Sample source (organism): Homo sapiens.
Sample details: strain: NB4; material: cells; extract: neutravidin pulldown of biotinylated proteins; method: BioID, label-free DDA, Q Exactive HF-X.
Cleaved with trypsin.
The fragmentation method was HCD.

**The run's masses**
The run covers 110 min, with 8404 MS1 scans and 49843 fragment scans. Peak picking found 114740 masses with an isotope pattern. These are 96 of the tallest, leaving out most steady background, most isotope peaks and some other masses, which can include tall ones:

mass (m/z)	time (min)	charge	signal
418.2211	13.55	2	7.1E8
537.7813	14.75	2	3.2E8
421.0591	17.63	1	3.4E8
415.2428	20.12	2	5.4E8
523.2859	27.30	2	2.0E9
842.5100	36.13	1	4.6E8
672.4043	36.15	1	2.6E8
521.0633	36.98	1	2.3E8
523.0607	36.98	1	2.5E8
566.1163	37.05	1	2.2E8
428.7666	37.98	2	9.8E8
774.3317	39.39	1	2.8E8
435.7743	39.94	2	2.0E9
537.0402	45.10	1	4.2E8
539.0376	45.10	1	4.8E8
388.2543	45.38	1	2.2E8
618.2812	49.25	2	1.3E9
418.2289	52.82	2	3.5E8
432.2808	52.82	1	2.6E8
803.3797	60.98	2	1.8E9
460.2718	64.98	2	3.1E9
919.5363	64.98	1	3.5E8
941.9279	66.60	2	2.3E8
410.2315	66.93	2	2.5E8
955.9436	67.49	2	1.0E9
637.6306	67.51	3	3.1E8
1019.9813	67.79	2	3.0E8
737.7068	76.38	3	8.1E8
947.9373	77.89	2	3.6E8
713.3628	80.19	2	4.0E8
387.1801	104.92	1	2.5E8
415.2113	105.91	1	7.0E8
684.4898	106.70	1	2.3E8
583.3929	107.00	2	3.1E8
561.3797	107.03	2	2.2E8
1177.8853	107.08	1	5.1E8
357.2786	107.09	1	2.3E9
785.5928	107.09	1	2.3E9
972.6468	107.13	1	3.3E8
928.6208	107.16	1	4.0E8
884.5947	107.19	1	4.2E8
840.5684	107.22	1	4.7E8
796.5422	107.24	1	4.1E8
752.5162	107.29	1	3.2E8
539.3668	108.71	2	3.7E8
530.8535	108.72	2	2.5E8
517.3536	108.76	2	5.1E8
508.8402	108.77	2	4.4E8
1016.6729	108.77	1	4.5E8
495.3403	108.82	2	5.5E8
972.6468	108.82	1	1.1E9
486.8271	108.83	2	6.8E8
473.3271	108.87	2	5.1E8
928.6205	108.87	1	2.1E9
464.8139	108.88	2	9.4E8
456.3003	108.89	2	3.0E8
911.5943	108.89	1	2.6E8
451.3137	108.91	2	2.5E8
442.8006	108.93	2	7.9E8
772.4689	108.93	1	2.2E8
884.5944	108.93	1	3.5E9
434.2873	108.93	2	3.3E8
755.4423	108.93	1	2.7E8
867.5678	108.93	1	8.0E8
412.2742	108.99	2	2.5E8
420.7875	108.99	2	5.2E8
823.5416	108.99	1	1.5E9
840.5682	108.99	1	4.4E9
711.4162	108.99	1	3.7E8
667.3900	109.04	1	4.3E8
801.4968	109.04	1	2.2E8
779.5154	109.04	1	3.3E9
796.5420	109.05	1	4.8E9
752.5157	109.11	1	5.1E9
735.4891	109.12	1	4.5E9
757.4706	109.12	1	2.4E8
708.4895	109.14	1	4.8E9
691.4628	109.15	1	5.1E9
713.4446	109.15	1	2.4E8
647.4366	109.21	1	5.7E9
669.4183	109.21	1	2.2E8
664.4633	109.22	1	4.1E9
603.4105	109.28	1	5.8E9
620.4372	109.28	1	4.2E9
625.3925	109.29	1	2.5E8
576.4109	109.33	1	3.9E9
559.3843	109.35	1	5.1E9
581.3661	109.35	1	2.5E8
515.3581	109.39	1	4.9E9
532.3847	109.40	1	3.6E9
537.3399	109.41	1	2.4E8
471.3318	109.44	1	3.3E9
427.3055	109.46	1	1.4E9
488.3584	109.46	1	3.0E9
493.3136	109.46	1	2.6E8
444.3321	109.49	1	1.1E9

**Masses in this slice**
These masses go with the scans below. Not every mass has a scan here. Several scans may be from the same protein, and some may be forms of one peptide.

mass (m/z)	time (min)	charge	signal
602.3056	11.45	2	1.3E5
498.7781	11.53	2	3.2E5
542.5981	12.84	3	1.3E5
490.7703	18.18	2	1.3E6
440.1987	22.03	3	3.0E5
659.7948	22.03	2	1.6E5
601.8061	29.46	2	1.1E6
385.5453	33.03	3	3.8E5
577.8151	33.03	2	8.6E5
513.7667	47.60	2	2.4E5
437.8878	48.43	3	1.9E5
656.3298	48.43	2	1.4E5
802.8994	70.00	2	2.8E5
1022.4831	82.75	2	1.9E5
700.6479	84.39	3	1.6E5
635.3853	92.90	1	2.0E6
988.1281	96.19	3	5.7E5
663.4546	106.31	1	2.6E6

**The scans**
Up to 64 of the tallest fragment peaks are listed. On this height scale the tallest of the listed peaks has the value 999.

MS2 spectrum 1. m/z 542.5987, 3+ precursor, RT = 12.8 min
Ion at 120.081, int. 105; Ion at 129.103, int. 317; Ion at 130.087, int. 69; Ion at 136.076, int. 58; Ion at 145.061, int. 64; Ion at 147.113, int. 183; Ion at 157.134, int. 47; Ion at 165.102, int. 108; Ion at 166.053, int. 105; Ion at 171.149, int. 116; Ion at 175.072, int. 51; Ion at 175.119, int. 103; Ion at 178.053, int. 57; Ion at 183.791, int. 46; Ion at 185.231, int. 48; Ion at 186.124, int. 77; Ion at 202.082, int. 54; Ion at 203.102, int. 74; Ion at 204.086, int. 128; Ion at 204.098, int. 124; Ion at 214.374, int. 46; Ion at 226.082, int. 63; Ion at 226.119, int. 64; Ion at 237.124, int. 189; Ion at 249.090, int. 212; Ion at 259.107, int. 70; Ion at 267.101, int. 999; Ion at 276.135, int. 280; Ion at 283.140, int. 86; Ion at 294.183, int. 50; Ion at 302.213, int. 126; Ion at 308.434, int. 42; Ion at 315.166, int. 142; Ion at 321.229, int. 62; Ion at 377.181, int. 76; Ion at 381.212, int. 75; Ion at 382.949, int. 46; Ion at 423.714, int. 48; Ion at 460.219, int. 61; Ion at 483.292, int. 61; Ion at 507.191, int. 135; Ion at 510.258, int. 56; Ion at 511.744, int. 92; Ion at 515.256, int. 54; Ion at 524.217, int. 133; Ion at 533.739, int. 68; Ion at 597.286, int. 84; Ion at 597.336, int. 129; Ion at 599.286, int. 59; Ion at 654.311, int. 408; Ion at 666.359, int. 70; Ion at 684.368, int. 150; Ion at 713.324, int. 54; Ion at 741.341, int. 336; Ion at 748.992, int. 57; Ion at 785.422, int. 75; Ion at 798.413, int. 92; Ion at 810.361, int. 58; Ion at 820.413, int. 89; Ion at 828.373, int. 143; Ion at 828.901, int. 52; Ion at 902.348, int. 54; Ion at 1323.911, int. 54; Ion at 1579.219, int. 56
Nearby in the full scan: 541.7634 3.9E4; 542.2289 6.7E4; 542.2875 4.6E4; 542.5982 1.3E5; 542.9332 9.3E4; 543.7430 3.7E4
Fragment matches:
* 147.113 = y1 +K
* 294.183 = y2 +F
* 381.212 = y3 +S
* 510.258 = y4 +E
* 597.286 = y5 +S
* 654.311 = y6 +G
* 741.341 = y7 +S
* 828.373 = y8 +S
* 483.292 = b5
* 597.336 = b6 +N
* 684.368 = b7 +S
* 798.413 = b8 +N
* 515.256 = b11(2+) +SSG
* 129.103 = y1-18
* 130.087 = y1-17
* 810.361 = y8-18
* 321.229 = b3-18
* 666.359 = b7-18
* 120.081 = imm F
Candidates:
#1 KPLSGNSNSSGSESFK (confident)
Protein: Protein SCAF11 (SCAF11, Q99590)

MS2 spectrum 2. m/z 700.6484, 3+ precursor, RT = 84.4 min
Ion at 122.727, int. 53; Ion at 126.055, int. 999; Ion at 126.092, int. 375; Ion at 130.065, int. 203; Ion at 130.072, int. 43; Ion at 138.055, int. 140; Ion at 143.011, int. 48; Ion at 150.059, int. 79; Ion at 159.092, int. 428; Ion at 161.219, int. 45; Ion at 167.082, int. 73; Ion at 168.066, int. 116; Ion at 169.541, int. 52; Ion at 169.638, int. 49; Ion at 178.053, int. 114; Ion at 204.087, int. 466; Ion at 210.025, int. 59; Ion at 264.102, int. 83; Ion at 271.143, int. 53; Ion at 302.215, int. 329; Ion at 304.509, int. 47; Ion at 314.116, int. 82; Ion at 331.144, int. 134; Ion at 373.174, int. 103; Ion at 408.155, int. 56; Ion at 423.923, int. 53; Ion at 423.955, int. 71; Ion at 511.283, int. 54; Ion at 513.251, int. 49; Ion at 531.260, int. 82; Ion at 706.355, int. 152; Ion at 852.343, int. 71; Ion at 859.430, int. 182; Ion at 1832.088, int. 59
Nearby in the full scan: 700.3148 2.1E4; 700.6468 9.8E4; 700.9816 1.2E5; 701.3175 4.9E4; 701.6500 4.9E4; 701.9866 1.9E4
Fragment matches: none
Candidates: unidentified

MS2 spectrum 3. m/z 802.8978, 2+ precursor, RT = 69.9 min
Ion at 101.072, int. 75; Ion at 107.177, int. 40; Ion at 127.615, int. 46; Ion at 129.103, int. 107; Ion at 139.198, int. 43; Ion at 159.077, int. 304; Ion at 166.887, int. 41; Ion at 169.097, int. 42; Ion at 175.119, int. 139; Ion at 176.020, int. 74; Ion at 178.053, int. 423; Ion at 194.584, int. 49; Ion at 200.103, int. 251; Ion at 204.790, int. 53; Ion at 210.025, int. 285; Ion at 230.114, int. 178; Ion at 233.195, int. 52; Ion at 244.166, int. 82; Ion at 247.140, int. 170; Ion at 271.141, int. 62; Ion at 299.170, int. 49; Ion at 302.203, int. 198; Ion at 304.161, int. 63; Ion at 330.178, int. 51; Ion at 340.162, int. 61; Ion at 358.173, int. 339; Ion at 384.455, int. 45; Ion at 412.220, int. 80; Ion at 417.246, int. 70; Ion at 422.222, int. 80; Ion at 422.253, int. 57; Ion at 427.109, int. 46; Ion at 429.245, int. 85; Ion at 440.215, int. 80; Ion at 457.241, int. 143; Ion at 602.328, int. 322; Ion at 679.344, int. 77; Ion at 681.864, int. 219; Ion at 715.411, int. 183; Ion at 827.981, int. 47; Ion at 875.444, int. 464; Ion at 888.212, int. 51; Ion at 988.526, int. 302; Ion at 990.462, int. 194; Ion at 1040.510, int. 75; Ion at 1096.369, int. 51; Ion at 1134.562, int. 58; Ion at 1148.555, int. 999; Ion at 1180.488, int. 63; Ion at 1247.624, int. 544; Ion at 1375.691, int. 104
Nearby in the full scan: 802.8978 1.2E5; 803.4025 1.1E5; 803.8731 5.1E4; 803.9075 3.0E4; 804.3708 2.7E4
Fragment matches:
* 175.119 = y1 +R
* 304.161 = y2 +E
* 417.246 = y3 +L
* 602.328 = y5 +GQ
* 715.411 = y6 +L
* 875.444 = y7 +C(cam)
* 988.526 = y8 +L
* 1148.555 = y9 +C(cam)
* 1247.624 = y10 +V
* 1375.691 = y11 +Q
* 159.077 = b2 +SA
* 230.114 = b3 +A
* 358.173 = b4 +Q
* 457.241 = b5 +V
* 679.344 = y11-18(2+)
* 340.162 = b4-18
* 440.215 = b5-17
* 330.178 = a4
* 429.245 = a5
* 200.103 = internal AQ
* 271.141 = internal AAQ
* 299.170 = internal AQV
* 101.072 = imm Q
Candidates:
#1 SAAQVC(cam)LC(cam)LGQLER (confident)
Protein: Bromodomain adjacent to zinc finger domain protein 2A (BAZ2A, Q9UIF9)

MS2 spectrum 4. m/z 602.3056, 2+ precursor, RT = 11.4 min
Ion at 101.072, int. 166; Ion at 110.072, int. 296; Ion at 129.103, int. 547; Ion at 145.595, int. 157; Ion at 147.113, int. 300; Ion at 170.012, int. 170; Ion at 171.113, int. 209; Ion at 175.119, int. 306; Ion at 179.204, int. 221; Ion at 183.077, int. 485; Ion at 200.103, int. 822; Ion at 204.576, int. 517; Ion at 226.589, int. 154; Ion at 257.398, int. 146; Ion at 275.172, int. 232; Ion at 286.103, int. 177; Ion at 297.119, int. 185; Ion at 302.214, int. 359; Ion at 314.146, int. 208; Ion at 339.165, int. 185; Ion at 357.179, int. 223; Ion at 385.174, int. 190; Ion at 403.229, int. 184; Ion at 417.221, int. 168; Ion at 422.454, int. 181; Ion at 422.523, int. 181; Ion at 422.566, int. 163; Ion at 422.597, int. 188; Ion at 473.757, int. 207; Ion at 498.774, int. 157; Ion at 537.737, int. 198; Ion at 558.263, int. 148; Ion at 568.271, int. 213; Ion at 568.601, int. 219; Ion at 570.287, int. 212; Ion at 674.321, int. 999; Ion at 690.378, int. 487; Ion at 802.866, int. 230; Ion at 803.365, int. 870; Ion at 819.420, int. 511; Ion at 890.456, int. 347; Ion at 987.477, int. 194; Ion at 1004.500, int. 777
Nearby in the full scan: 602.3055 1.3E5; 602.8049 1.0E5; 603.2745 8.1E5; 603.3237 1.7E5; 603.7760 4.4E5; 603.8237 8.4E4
Fragment matches:
* 147.113 = y1 +K
* 275.172 = y2 +Q
* 403.229 = y3 +Q
* 690.378 = y6 +SSL
* 819.420 = y7 +E
* 890.456 = y8 +A
* 1004.500 = y9 +N
* 200.103 = b2 +AQ
* 314.146 = b3 +N
* 129.103 = y1-18
* 987.477 = y9-17
* 183.077 = b2-17
* 297.119 = b3-17
* 101.072 = imm Q
Candidates:
#1 AQNAESSLQQK (confident)
Protein: RUN and FYVE domain-containing protein 1 (RUFY1, Q96T51)

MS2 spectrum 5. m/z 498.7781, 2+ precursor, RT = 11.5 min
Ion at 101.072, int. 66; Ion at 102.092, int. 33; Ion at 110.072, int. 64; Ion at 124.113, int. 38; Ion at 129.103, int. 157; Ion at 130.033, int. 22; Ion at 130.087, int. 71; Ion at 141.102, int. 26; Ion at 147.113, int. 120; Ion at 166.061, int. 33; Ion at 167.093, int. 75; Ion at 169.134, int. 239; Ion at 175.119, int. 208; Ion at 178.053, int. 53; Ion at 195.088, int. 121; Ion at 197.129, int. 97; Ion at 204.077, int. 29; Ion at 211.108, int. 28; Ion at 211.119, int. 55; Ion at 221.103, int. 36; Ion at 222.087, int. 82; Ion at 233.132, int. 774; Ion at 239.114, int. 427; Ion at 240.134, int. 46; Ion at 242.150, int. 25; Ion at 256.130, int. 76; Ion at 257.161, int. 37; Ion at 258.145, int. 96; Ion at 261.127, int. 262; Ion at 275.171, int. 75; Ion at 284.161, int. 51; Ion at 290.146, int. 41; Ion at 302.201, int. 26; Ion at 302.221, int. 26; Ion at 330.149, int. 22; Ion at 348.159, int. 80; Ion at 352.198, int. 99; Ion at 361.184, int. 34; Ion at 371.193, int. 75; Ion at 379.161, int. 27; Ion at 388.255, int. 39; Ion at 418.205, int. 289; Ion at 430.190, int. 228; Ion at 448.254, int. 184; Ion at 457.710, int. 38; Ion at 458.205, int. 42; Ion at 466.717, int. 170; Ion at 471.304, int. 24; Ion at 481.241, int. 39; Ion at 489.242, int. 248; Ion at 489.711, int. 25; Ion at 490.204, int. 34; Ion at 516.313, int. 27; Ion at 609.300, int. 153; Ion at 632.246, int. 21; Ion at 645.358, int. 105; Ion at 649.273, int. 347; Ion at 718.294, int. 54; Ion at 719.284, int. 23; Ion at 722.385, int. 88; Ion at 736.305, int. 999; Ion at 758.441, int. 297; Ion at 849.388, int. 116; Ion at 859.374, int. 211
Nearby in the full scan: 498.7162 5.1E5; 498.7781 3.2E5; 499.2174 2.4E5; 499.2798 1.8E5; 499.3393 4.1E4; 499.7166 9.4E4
Fragment matches:
* 147.113 = y1 +K
* 275.171 = y2 +Q
* 388.255 = y3 +I
* 516.313 = y4 +Q
* 645.358 = y5 +E
* 758.441 = y6 +I
* 448.254 = y7(2+) +H
* 239.114 = b2 +TH
* 352.198 = b3 +I
* 481.241 = b4 +E
* 609.300 = b5 +Q
* 722.385 = b6 +I
* 129.103 = y1-18
* 130.087 = y1-17
* 257.161 = y2-18
* 258.145 = y2-17
* 221.103 = b2-18
* 211.119 = a2
* 371.193 = internal IEQ
* 101.072 = imm Q
* 110.072 = imm H
Candidates:
#1 THIEQIQK (confident)
Protein: Protein SCAF11 (SCAF11, Q99590)

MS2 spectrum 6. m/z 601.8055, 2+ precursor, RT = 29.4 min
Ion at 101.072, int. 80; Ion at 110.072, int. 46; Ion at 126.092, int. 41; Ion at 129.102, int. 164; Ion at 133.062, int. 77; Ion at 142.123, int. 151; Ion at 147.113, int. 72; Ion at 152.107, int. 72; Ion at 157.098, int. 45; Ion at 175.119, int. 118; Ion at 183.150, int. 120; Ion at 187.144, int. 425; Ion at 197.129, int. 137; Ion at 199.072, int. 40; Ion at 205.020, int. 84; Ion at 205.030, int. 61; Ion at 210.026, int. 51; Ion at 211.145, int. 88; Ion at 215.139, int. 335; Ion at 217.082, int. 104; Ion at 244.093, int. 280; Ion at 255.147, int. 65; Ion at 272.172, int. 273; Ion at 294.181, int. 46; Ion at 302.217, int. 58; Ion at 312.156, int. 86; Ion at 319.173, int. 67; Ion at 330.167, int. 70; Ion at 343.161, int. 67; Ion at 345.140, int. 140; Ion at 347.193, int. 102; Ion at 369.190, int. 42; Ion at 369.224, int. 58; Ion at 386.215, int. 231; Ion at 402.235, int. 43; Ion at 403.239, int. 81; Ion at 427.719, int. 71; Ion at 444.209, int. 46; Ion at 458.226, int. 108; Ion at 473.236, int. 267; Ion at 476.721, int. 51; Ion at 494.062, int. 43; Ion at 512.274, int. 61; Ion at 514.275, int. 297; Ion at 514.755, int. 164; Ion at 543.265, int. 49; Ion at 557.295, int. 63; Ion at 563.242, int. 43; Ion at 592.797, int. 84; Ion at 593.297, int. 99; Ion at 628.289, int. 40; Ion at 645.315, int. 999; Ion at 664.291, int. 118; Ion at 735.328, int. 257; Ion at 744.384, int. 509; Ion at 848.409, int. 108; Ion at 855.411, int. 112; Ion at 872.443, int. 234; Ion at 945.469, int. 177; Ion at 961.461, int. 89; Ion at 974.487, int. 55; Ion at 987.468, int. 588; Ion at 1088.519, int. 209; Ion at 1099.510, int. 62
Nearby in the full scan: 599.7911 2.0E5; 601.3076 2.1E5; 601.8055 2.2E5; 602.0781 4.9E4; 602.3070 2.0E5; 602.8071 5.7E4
Fragment matches:
* 175.119 = y1 +R
* 319.173 = y3 +SG
* 563.242 = y5 +ED
* 664.291 = y6 +T
* 735.328 = y7 +A
* 848.409 = y8 +L
* 945.469 = y9 +P
* 473.236 = y9(2+)
* 157.098 = b2 +VG
* 514.755 = y10-18(2+)
* 543.265 = y11-18(2+)
* 129.102 = a2
* 592.797 = parent-18(2+)
* 593.297 = parent-17(2+)
Candidates:
#1 VGTPLATEDSGR (confident)
Protein: Lysine-specific demethylase 4B (KDM4B, O94953)
Another precursor seems to contribute: LTDQVMQNPR (2+, m/z 601.30): b2 215.139, y2 272.172, b3 330.167, y3 386.215, b4 458.226, y4 514.275, b5 557.295, y5 645.315, y6 744.384, y7 872.443, y8 987.468, y9 1088.519

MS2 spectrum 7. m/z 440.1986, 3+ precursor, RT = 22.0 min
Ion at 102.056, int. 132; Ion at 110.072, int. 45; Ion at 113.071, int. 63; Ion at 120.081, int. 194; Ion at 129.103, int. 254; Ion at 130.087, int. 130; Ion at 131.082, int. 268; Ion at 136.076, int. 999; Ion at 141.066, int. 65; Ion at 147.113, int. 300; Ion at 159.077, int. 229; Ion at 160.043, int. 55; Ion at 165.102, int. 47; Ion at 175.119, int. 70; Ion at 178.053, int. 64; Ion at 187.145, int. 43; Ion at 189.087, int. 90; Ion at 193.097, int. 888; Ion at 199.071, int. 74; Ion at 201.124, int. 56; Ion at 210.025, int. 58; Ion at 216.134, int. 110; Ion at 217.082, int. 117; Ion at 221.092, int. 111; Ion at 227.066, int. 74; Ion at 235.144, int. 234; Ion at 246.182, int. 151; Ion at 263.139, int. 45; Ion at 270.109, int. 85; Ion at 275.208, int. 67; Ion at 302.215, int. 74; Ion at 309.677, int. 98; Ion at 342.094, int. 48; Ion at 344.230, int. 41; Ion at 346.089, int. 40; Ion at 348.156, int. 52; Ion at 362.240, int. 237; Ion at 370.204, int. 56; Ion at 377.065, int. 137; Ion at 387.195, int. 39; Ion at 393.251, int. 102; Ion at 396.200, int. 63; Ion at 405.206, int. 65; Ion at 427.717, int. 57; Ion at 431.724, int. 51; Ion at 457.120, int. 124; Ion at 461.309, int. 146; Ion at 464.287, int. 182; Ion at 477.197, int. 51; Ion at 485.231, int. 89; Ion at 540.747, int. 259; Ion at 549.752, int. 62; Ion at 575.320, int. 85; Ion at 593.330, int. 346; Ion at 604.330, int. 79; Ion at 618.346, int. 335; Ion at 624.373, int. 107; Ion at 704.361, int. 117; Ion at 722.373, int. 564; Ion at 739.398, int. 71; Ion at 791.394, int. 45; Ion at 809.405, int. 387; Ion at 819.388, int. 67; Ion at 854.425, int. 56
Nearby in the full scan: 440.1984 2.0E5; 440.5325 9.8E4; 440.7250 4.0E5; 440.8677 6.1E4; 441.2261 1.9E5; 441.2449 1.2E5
Fragment matches:
* 147.113 = y1 +K
* 275.208 = y2 +K
* 362.240 = y3 +S
* 461.309 = y4 +V
* 624.373 = y5 +Y
* 739.398 = y6 +D
* 370.204 = y6(2+)
* 854.425 = y7 +D
* 427.717 = y7(2+)
* 485.231 = y8(2+) +D
* 549.752 = y9(2+) +E
* 221.092 = b2 +GY
* 129.103 = y1-18
* 130.087 = y1-17
* 344.230 = y3-18
* 722.373 = y6-17
* 540.747 = y9-18(2+)
* 193.097 = a2
* 216.134 = internal SK
* 235.144 = internal YV-28
* 263.139 = internal YV
* 346.089 = internal DDD
* 102.056 = imm E
* 136.076 = imm Y
Candidates:
#1 GYEDDDYVSKK (confident)
Protein: Cyclin-H (CCNH, P51946)
Another precursor seems to contribute: ASEEAFVK (2+, m/z 440.73): b2 159.077, y2 246.182, y3 393.251, y4 464.287, y5 593.330, y7 809.405

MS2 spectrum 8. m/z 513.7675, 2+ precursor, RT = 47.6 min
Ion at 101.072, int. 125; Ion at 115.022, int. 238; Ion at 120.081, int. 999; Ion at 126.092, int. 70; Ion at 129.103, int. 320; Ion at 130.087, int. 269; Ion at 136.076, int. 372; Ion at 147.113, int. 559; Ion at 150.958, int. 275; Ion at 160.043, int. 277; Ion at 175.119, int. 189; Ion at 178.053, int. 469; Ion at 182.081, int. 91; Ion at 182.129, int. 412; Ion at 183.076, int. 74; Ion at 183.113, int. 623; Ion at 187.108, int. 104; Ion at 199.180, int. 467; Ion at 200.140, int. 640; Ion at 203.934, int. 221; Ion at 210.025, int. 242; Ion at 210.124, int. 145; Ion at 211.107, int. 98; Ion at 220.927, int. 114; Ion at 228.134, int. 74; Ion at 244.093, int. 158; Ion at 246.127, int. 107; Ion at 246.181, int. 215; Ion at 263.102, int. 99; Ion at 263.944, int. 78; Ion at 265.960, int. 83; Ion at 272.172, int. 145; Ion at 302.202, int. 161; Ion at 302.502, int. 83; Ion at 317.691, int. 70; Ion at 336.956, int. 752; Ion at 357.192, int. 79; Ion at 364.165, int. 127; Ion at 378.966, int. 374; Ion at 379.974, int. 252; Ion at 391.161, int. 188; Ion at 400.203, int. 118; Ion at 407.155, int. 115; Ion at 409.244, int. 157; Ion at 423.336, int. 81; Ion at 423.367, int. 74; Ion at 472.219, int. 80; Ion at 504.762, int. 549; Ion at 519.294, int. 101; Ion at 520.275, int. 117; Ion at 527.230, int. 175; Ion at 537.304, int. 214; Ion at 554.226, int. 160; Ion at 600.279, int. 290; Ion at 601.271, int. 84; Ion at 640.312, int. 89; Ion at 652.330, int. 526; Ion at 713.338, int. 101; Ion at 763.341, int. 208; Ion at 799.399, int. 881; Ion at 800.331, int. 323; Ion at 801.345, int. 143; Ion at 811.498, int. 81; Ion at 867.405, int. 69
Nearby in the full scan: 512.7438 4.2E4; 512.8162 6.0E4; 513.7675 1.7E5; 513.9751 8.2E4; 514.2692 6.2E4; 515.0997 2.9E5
Fragment matches:
* 147.113 = y1 +K
* 246.181 = y2 +V
* 409.244 = y3 +Y
* 537.304 = y4 +Q
* 652.330 = y5 +D
* 799.399 = y6 +F
* 400.203 = y6(2+)
* 228.134 = b2 +QV
* 129.103 = y1-18
* 130.087 = y1-17
* 519.294 = y4-18
* 520.275 = y4-17
* 210.124 = b2-18
* 211.107 = b2-17
* 357.192 = b3-18
* 472.219 = b4-18
* 600.279 = b5-18
* 763.341 = b6-18
* 101.072 = a1
* 200.140 = a2
* 504.762 = parent-18(2+)
* 244.093 = internal DQ
* 263.102 = internal FD
* 391.161 = internal FDQ
* 407.155 = internal DQY
* 554.226 = internal FDQY
* 120.081 = imm F
* 136.076 = imm Y
Candidates:
#1 QVFDQYVK (confident)
Protein: Transcription elongation regulator 1 (TCERG1, O14776)

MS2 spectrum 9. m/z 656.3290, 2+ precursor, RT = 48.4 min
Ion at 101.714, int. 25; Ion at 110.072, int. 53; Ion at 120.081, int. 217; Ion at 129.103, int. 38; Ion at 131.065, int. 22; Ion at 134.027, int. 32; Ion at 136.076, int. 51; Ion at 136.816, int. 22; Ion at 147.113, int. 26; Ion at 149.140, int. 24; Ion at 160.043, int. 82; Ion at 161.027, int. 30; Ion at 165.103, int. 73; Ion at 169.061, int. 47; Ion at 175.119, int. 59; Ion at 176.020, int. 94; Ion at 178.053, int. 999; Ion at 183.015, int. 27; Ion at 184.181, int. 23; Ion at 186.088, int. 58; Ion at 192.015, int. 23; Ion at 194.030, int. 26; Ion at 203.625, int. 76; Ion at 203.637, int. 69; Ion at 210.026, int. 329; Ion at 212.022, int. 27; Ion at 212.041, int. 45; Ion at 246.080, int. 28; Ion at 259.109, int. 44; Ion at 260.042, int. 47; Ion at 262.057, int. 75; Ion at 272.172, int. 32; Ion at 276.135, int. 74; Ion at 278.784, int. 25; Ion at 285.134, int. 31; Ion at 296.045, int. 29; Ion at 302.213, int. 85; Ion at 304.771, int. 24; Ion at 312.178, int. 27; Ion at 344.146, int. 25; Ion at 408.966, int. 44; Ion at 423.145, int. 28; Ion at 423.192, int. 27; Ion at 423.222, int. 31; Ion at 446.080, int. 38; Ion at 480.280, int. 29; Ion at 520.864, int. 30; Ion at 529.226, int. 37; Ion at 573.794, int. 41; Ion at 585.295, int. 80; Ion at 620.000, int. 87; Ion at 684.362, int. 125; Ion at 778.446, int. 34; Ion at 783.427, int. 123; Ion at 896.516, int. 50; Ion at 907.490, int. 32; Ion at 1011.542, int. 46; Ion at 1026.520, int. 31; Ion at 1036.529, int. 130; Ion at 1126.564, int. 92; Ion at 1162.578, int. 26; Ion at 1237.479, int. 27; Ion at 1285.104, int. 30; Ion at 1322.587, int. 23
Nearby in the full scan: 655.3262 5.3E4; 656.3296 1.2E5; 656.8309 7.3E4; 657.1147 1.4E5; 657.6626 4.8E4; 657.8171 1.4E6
Fragment matches:
* 175.119 = y1 +R
* 312.178 = y2 +H
* 585.295 = y4 +C(cam)L
* 684.362 = y5 +V
* 783.427 = y6 +V
* 896.516 = y7 +L
* 1011.542 = y8 +D
* 1126.564 = y9 +D
* 186.088 = b2 +GQ
* 529.226 = b5 +DDL
* 169.061 = b2-17
* 110.072 = imm H
Candidates:
#1 GQDDLVVC(cam)LHR (confident)
Protein: Unconventional myosin-Ig (MYO1G, B0I1T2)

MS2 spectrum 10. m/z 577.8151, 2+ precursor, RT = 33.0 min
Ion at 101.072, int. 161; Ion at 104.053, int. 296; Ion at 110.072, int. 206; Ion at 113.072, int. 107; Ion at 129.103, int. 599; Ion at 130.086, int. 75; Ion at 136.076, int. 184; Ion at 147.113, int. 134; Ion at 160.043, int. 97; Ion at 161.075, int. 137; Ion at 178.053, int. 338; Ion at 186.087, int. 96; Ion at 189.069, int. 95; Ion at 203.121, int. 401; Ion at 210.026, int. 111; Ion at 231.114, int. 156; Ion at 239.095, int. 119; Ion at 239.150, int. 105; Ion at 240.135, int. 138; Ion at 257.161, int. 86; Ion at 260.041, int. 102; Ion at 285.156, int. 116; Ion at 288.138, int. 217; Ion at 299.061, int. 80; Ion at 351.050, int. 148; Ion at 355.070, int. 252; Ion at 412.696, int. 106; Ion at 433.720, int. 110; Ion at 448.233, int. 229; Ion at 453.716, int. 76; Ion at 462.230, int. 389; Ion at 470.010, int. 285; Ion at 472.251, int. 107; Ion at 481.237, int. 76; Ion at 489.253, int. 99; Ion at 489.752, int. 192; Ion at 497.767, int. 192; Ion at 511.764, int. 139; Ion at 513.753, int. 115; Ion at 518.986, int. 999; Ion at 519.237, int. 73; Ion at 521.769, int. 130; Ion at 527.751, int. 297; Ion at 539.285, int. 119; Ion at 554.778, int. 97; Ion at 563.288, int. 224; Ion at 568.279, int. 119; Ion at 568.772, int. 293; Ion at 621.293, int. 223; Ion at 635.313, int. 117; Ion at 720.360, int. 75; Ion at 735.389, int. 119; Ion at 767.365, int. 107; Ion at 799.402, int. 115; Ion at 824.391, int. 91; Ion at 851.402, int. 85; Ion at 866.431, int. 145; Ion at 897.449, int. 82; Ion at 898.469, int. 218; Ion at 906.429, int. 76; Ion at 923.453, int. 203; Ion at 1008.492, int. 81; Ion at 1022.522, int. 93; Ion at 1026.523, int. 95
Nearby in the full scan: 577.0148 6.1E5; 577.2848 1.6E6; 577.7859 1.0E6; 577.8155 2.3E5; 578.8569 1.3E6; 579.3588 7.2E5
Fragment matches:
* 147.113 = y1 +K
* 799.402 = y6
* 898.469 = y7 +V
* 1026.523 = y8 +Q
* 257.161 = b2 +KQ
* 129.103 = y1-18
* 130.086 = y1-17
* 635.313 = y5-17
* 239.150 = b2-18
* 240.135 = b2-17
* 101.072 = imm Q
* 136.076 = imm Y
Candidates:
#1 KQVFDQYVK (probable)
Protein: Transcription elongation regulator 1 (TCERG1, O14776)

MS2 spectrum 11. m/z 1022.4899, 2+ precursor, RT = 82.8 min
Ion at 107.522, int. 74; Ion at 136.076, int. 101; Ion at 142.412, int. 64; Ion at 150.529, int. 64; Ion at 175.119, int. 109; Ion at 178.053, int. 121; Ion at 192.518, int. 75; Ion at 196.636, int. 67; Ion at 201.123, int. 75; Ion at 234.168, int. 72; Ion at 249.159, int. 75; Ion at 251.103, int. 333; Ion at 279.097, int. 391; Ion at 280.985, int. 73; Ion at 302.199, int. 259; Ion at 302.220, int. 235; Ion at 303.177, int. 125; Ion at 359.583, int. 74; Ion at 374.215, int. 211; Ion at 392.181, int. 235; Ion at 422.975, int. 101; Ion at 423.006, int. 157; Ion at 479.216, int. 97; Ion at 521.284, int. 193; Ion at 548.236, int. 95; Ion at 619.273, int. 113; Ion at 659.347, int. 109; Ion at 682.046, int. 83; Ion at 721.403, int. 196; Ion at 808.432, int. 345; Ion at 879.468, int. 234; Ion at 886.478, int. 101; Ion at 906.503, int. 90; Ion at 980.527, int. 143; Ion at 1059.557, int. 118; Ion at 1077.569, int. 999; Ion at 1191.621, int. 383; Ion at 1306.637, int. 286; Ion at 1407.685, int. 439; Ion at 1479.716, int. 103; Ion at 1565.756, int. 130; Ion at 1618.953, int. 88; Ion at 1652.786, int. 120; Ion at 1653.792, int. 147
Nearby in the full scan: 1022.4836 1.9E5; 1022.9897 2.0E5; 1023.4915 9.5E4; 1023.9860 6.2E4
Fragment matches:
* 175.119 = y1 +R
* 303.177 = y2 +Q
* 374.215 = y3 +A
* 521.284 = y4 +F
* 721.403 = y6 +SL
* 808.432 = y7 +S
* 879.468 = y8 +A
* 1077.569 = y10 +PT
* 1191.621 = y11 +N
* 1306.637 = y12 +D
* 1407.685 = y13 +T
* 1565.756 = y15 +SA
* 1652.786 = y16 +S
* 279.097 = b2 +DY
* 392.181 = b3 +L
* 479.216 = b4 +S
* 1059.557 = y10-18
* 548.236 = b5-18
* 619.273 = b6-18
* 251.103 = a2
* 201.123 = internal LS
* 136.076 = imm Y
* 1653.792 = y16+i
Candidates:
#1 DYLSSATDNPTASSLFAQR (confident)
Protein: Unconventional myosin-Ig (MYO1G, B0I1T2)

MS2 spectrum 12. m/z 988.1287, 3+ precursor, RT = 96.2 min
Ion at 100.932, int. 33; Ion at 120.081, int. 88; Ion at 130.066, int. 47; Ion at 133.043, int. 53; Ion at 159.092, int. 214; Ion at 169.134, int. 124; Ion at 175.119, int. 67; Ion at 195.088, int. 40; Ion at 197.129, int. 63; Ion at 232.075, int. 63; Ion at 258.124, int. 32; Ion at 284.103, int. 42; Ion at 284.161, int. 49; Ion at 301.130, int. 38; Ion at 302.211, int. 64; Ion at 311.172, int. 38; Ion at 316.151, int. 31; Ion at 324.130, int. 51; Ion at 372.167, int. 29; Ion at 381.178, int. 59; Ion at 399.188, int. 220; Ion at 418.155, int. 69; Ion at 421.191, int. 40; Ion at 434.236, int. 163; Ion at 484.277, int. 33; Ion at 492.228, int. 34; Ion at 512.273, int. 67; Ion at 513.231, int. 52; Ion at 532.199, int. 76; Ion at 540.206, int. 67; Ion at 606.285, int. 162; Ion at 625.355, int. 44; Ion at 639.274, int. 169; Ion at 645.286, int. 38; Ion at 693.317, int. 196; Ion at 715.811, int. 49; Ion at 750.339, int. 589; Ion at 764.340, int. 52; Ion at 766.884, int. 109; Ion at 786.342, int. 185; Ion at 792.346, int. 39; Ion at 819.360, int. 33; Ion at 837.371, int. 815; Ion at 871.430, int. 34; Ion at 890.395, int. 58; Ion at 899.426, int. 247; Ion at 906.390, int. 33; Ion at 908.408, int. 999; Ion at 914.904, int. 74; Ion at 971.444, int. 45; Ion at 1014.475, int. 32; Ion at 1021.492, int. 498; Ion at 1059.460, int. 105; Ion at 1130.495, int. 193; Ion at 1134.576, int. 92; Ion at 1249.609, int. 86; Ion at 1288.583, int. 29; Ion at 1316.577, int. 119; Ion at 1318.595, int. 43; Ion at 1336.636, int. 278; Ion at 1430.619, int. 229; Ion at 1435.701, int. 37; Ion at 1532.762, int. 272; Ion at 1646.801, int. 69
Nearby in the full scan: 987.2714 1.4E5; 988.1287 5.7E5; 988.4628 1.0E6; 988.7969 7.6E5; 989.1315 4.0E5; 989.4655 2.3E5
Fragment matches:
* 175.119 = y1 +R
* 434.236 = y4 +STA
* 606.285 = y6 +GD
* 693.317 = y7 +S
* 750.339 = y8 +G
* 837.371 = y9 +S
* 908.408 = y10 +A
* 1021.492 = y11 +L
* 1134.576 = y12 +L
* 1249.609 = y13 +D
* 1336.636 = y14 +S
* 1435.701 = y15 +V
* 1532.762 = y16 +P
* 766.884 = y16(2+)
* 1646.801 = y17 +N
* 195.088 = b2 +GH
* 324.130 = b3 +E
* 540.206 = b5 +SE
* 639.274 = b6 +V
* 786.342 = b7 +F
* 899.426 = b8 +I
* 1059.460 = b9 +C(cam)
* 1130.495 = b10 +A
* 1316.577 = b11 +W
* 1430.619 = b12 +N
* 715.811 = b12(2+)
* 764.340 = b13(2+) +P
* 914.904 = b16(2+) +VSD
* 971.444 = b17(2+) +L
* 819.360 = y9-18
* 890.395 = y10-18
* 906.390 = b16-17(2+)
* 871.430 = a8
* 1288.583 = a11
* 169.134 = internal PV-28
* 197.129 = internal PV
* 232.075 = internal C(cam)A
* 258.124 = internal AW
* 284.161 = internal PVS
* 301.130 = internal WN
* 311.172 = internal NPV
* 316.151 = internal SEV
* 372.167 = internal AWN
* 399.188 = internal PVSD
* 418.155 = internal C(cam)AW
* 421.191 = internal FIC(cam)
* 492.228 = internal FIC(cam)A
* 512.273 = internal PVSDL
* 532.199 = internal C(cam)AWN
* 625.355 = internal PVSDLL
* 120.081 = imm F
* 133.043 = imm C(cam)
* 159.092 = imm W
Candidates:
#1 GHESEVFIC(cam)AWNPVSDLLASGSGDSTAR (confident)
Protein: F-box-like/WD repeat-containing protein TBL1XR1 (TBL1XR1, Q9BZK7) (or a close relative)

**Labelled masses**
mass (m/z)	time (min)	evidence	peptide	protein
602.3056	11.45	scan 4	AQNAESSLQQK	RUFY1
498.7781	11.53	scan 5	THIEQIQK	SCAF11
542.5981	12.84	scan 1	KPLSGNSNSSGSESFK	SCAF11
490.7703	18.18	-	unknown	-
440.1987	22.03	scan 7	GYEDDDYVSKK	CCNH
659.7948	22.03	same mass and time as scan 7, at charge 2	GYEDDDYVSKK	CCNH
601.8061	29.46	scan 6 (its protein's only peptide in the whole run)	VGTPLATEDSGR	KDM4B (rests on one peptide)
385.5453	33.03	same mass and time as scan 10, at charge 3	KQVFDQYVK	TCERG1
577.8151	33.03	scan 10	KQVFDQYVK	TCERG1
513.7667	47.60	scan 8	QVFDQYVK	TCERG1
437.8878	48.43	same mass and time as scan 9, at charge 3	GQDDLVVC(cam)LHR	MYO1G
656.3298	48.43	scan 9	GQDDLVVC(cam)LHR	MYO1G
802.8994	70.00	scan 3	SAAQVC(cam)LC(cam)LGQLER	BAZ2A
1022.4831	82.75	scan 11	DYLSSATDNPTASSLFAQR	MYO1G
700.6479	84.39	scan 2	unknown	-
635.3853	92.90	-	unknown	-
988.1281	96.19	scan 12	GHESEVFIC(cam)AWNPVSDLLASGSGDSTAR	TBL1XR1 (or a close relative)
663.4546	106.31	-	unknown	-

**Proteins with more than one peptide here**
- Scans 1 and 5: 2 peptides of Protein SCAF11 (SCAF11, Q99590). These scans cover residues 700-707 and 1101-1116 of its 1463 residues.
- Scans 8 and 10: 2 peptides of Transcription elongation regulator 1 (TCERG1, O14776). These scans cover residues 703-711 of its 1098 residues.
- Scans 9 and 11: 2 peptides of Unconventional myosin-Ig (MYO1G, B0I1T2). These scans cover residues 838-856 and 935-945 of its 1018 residues.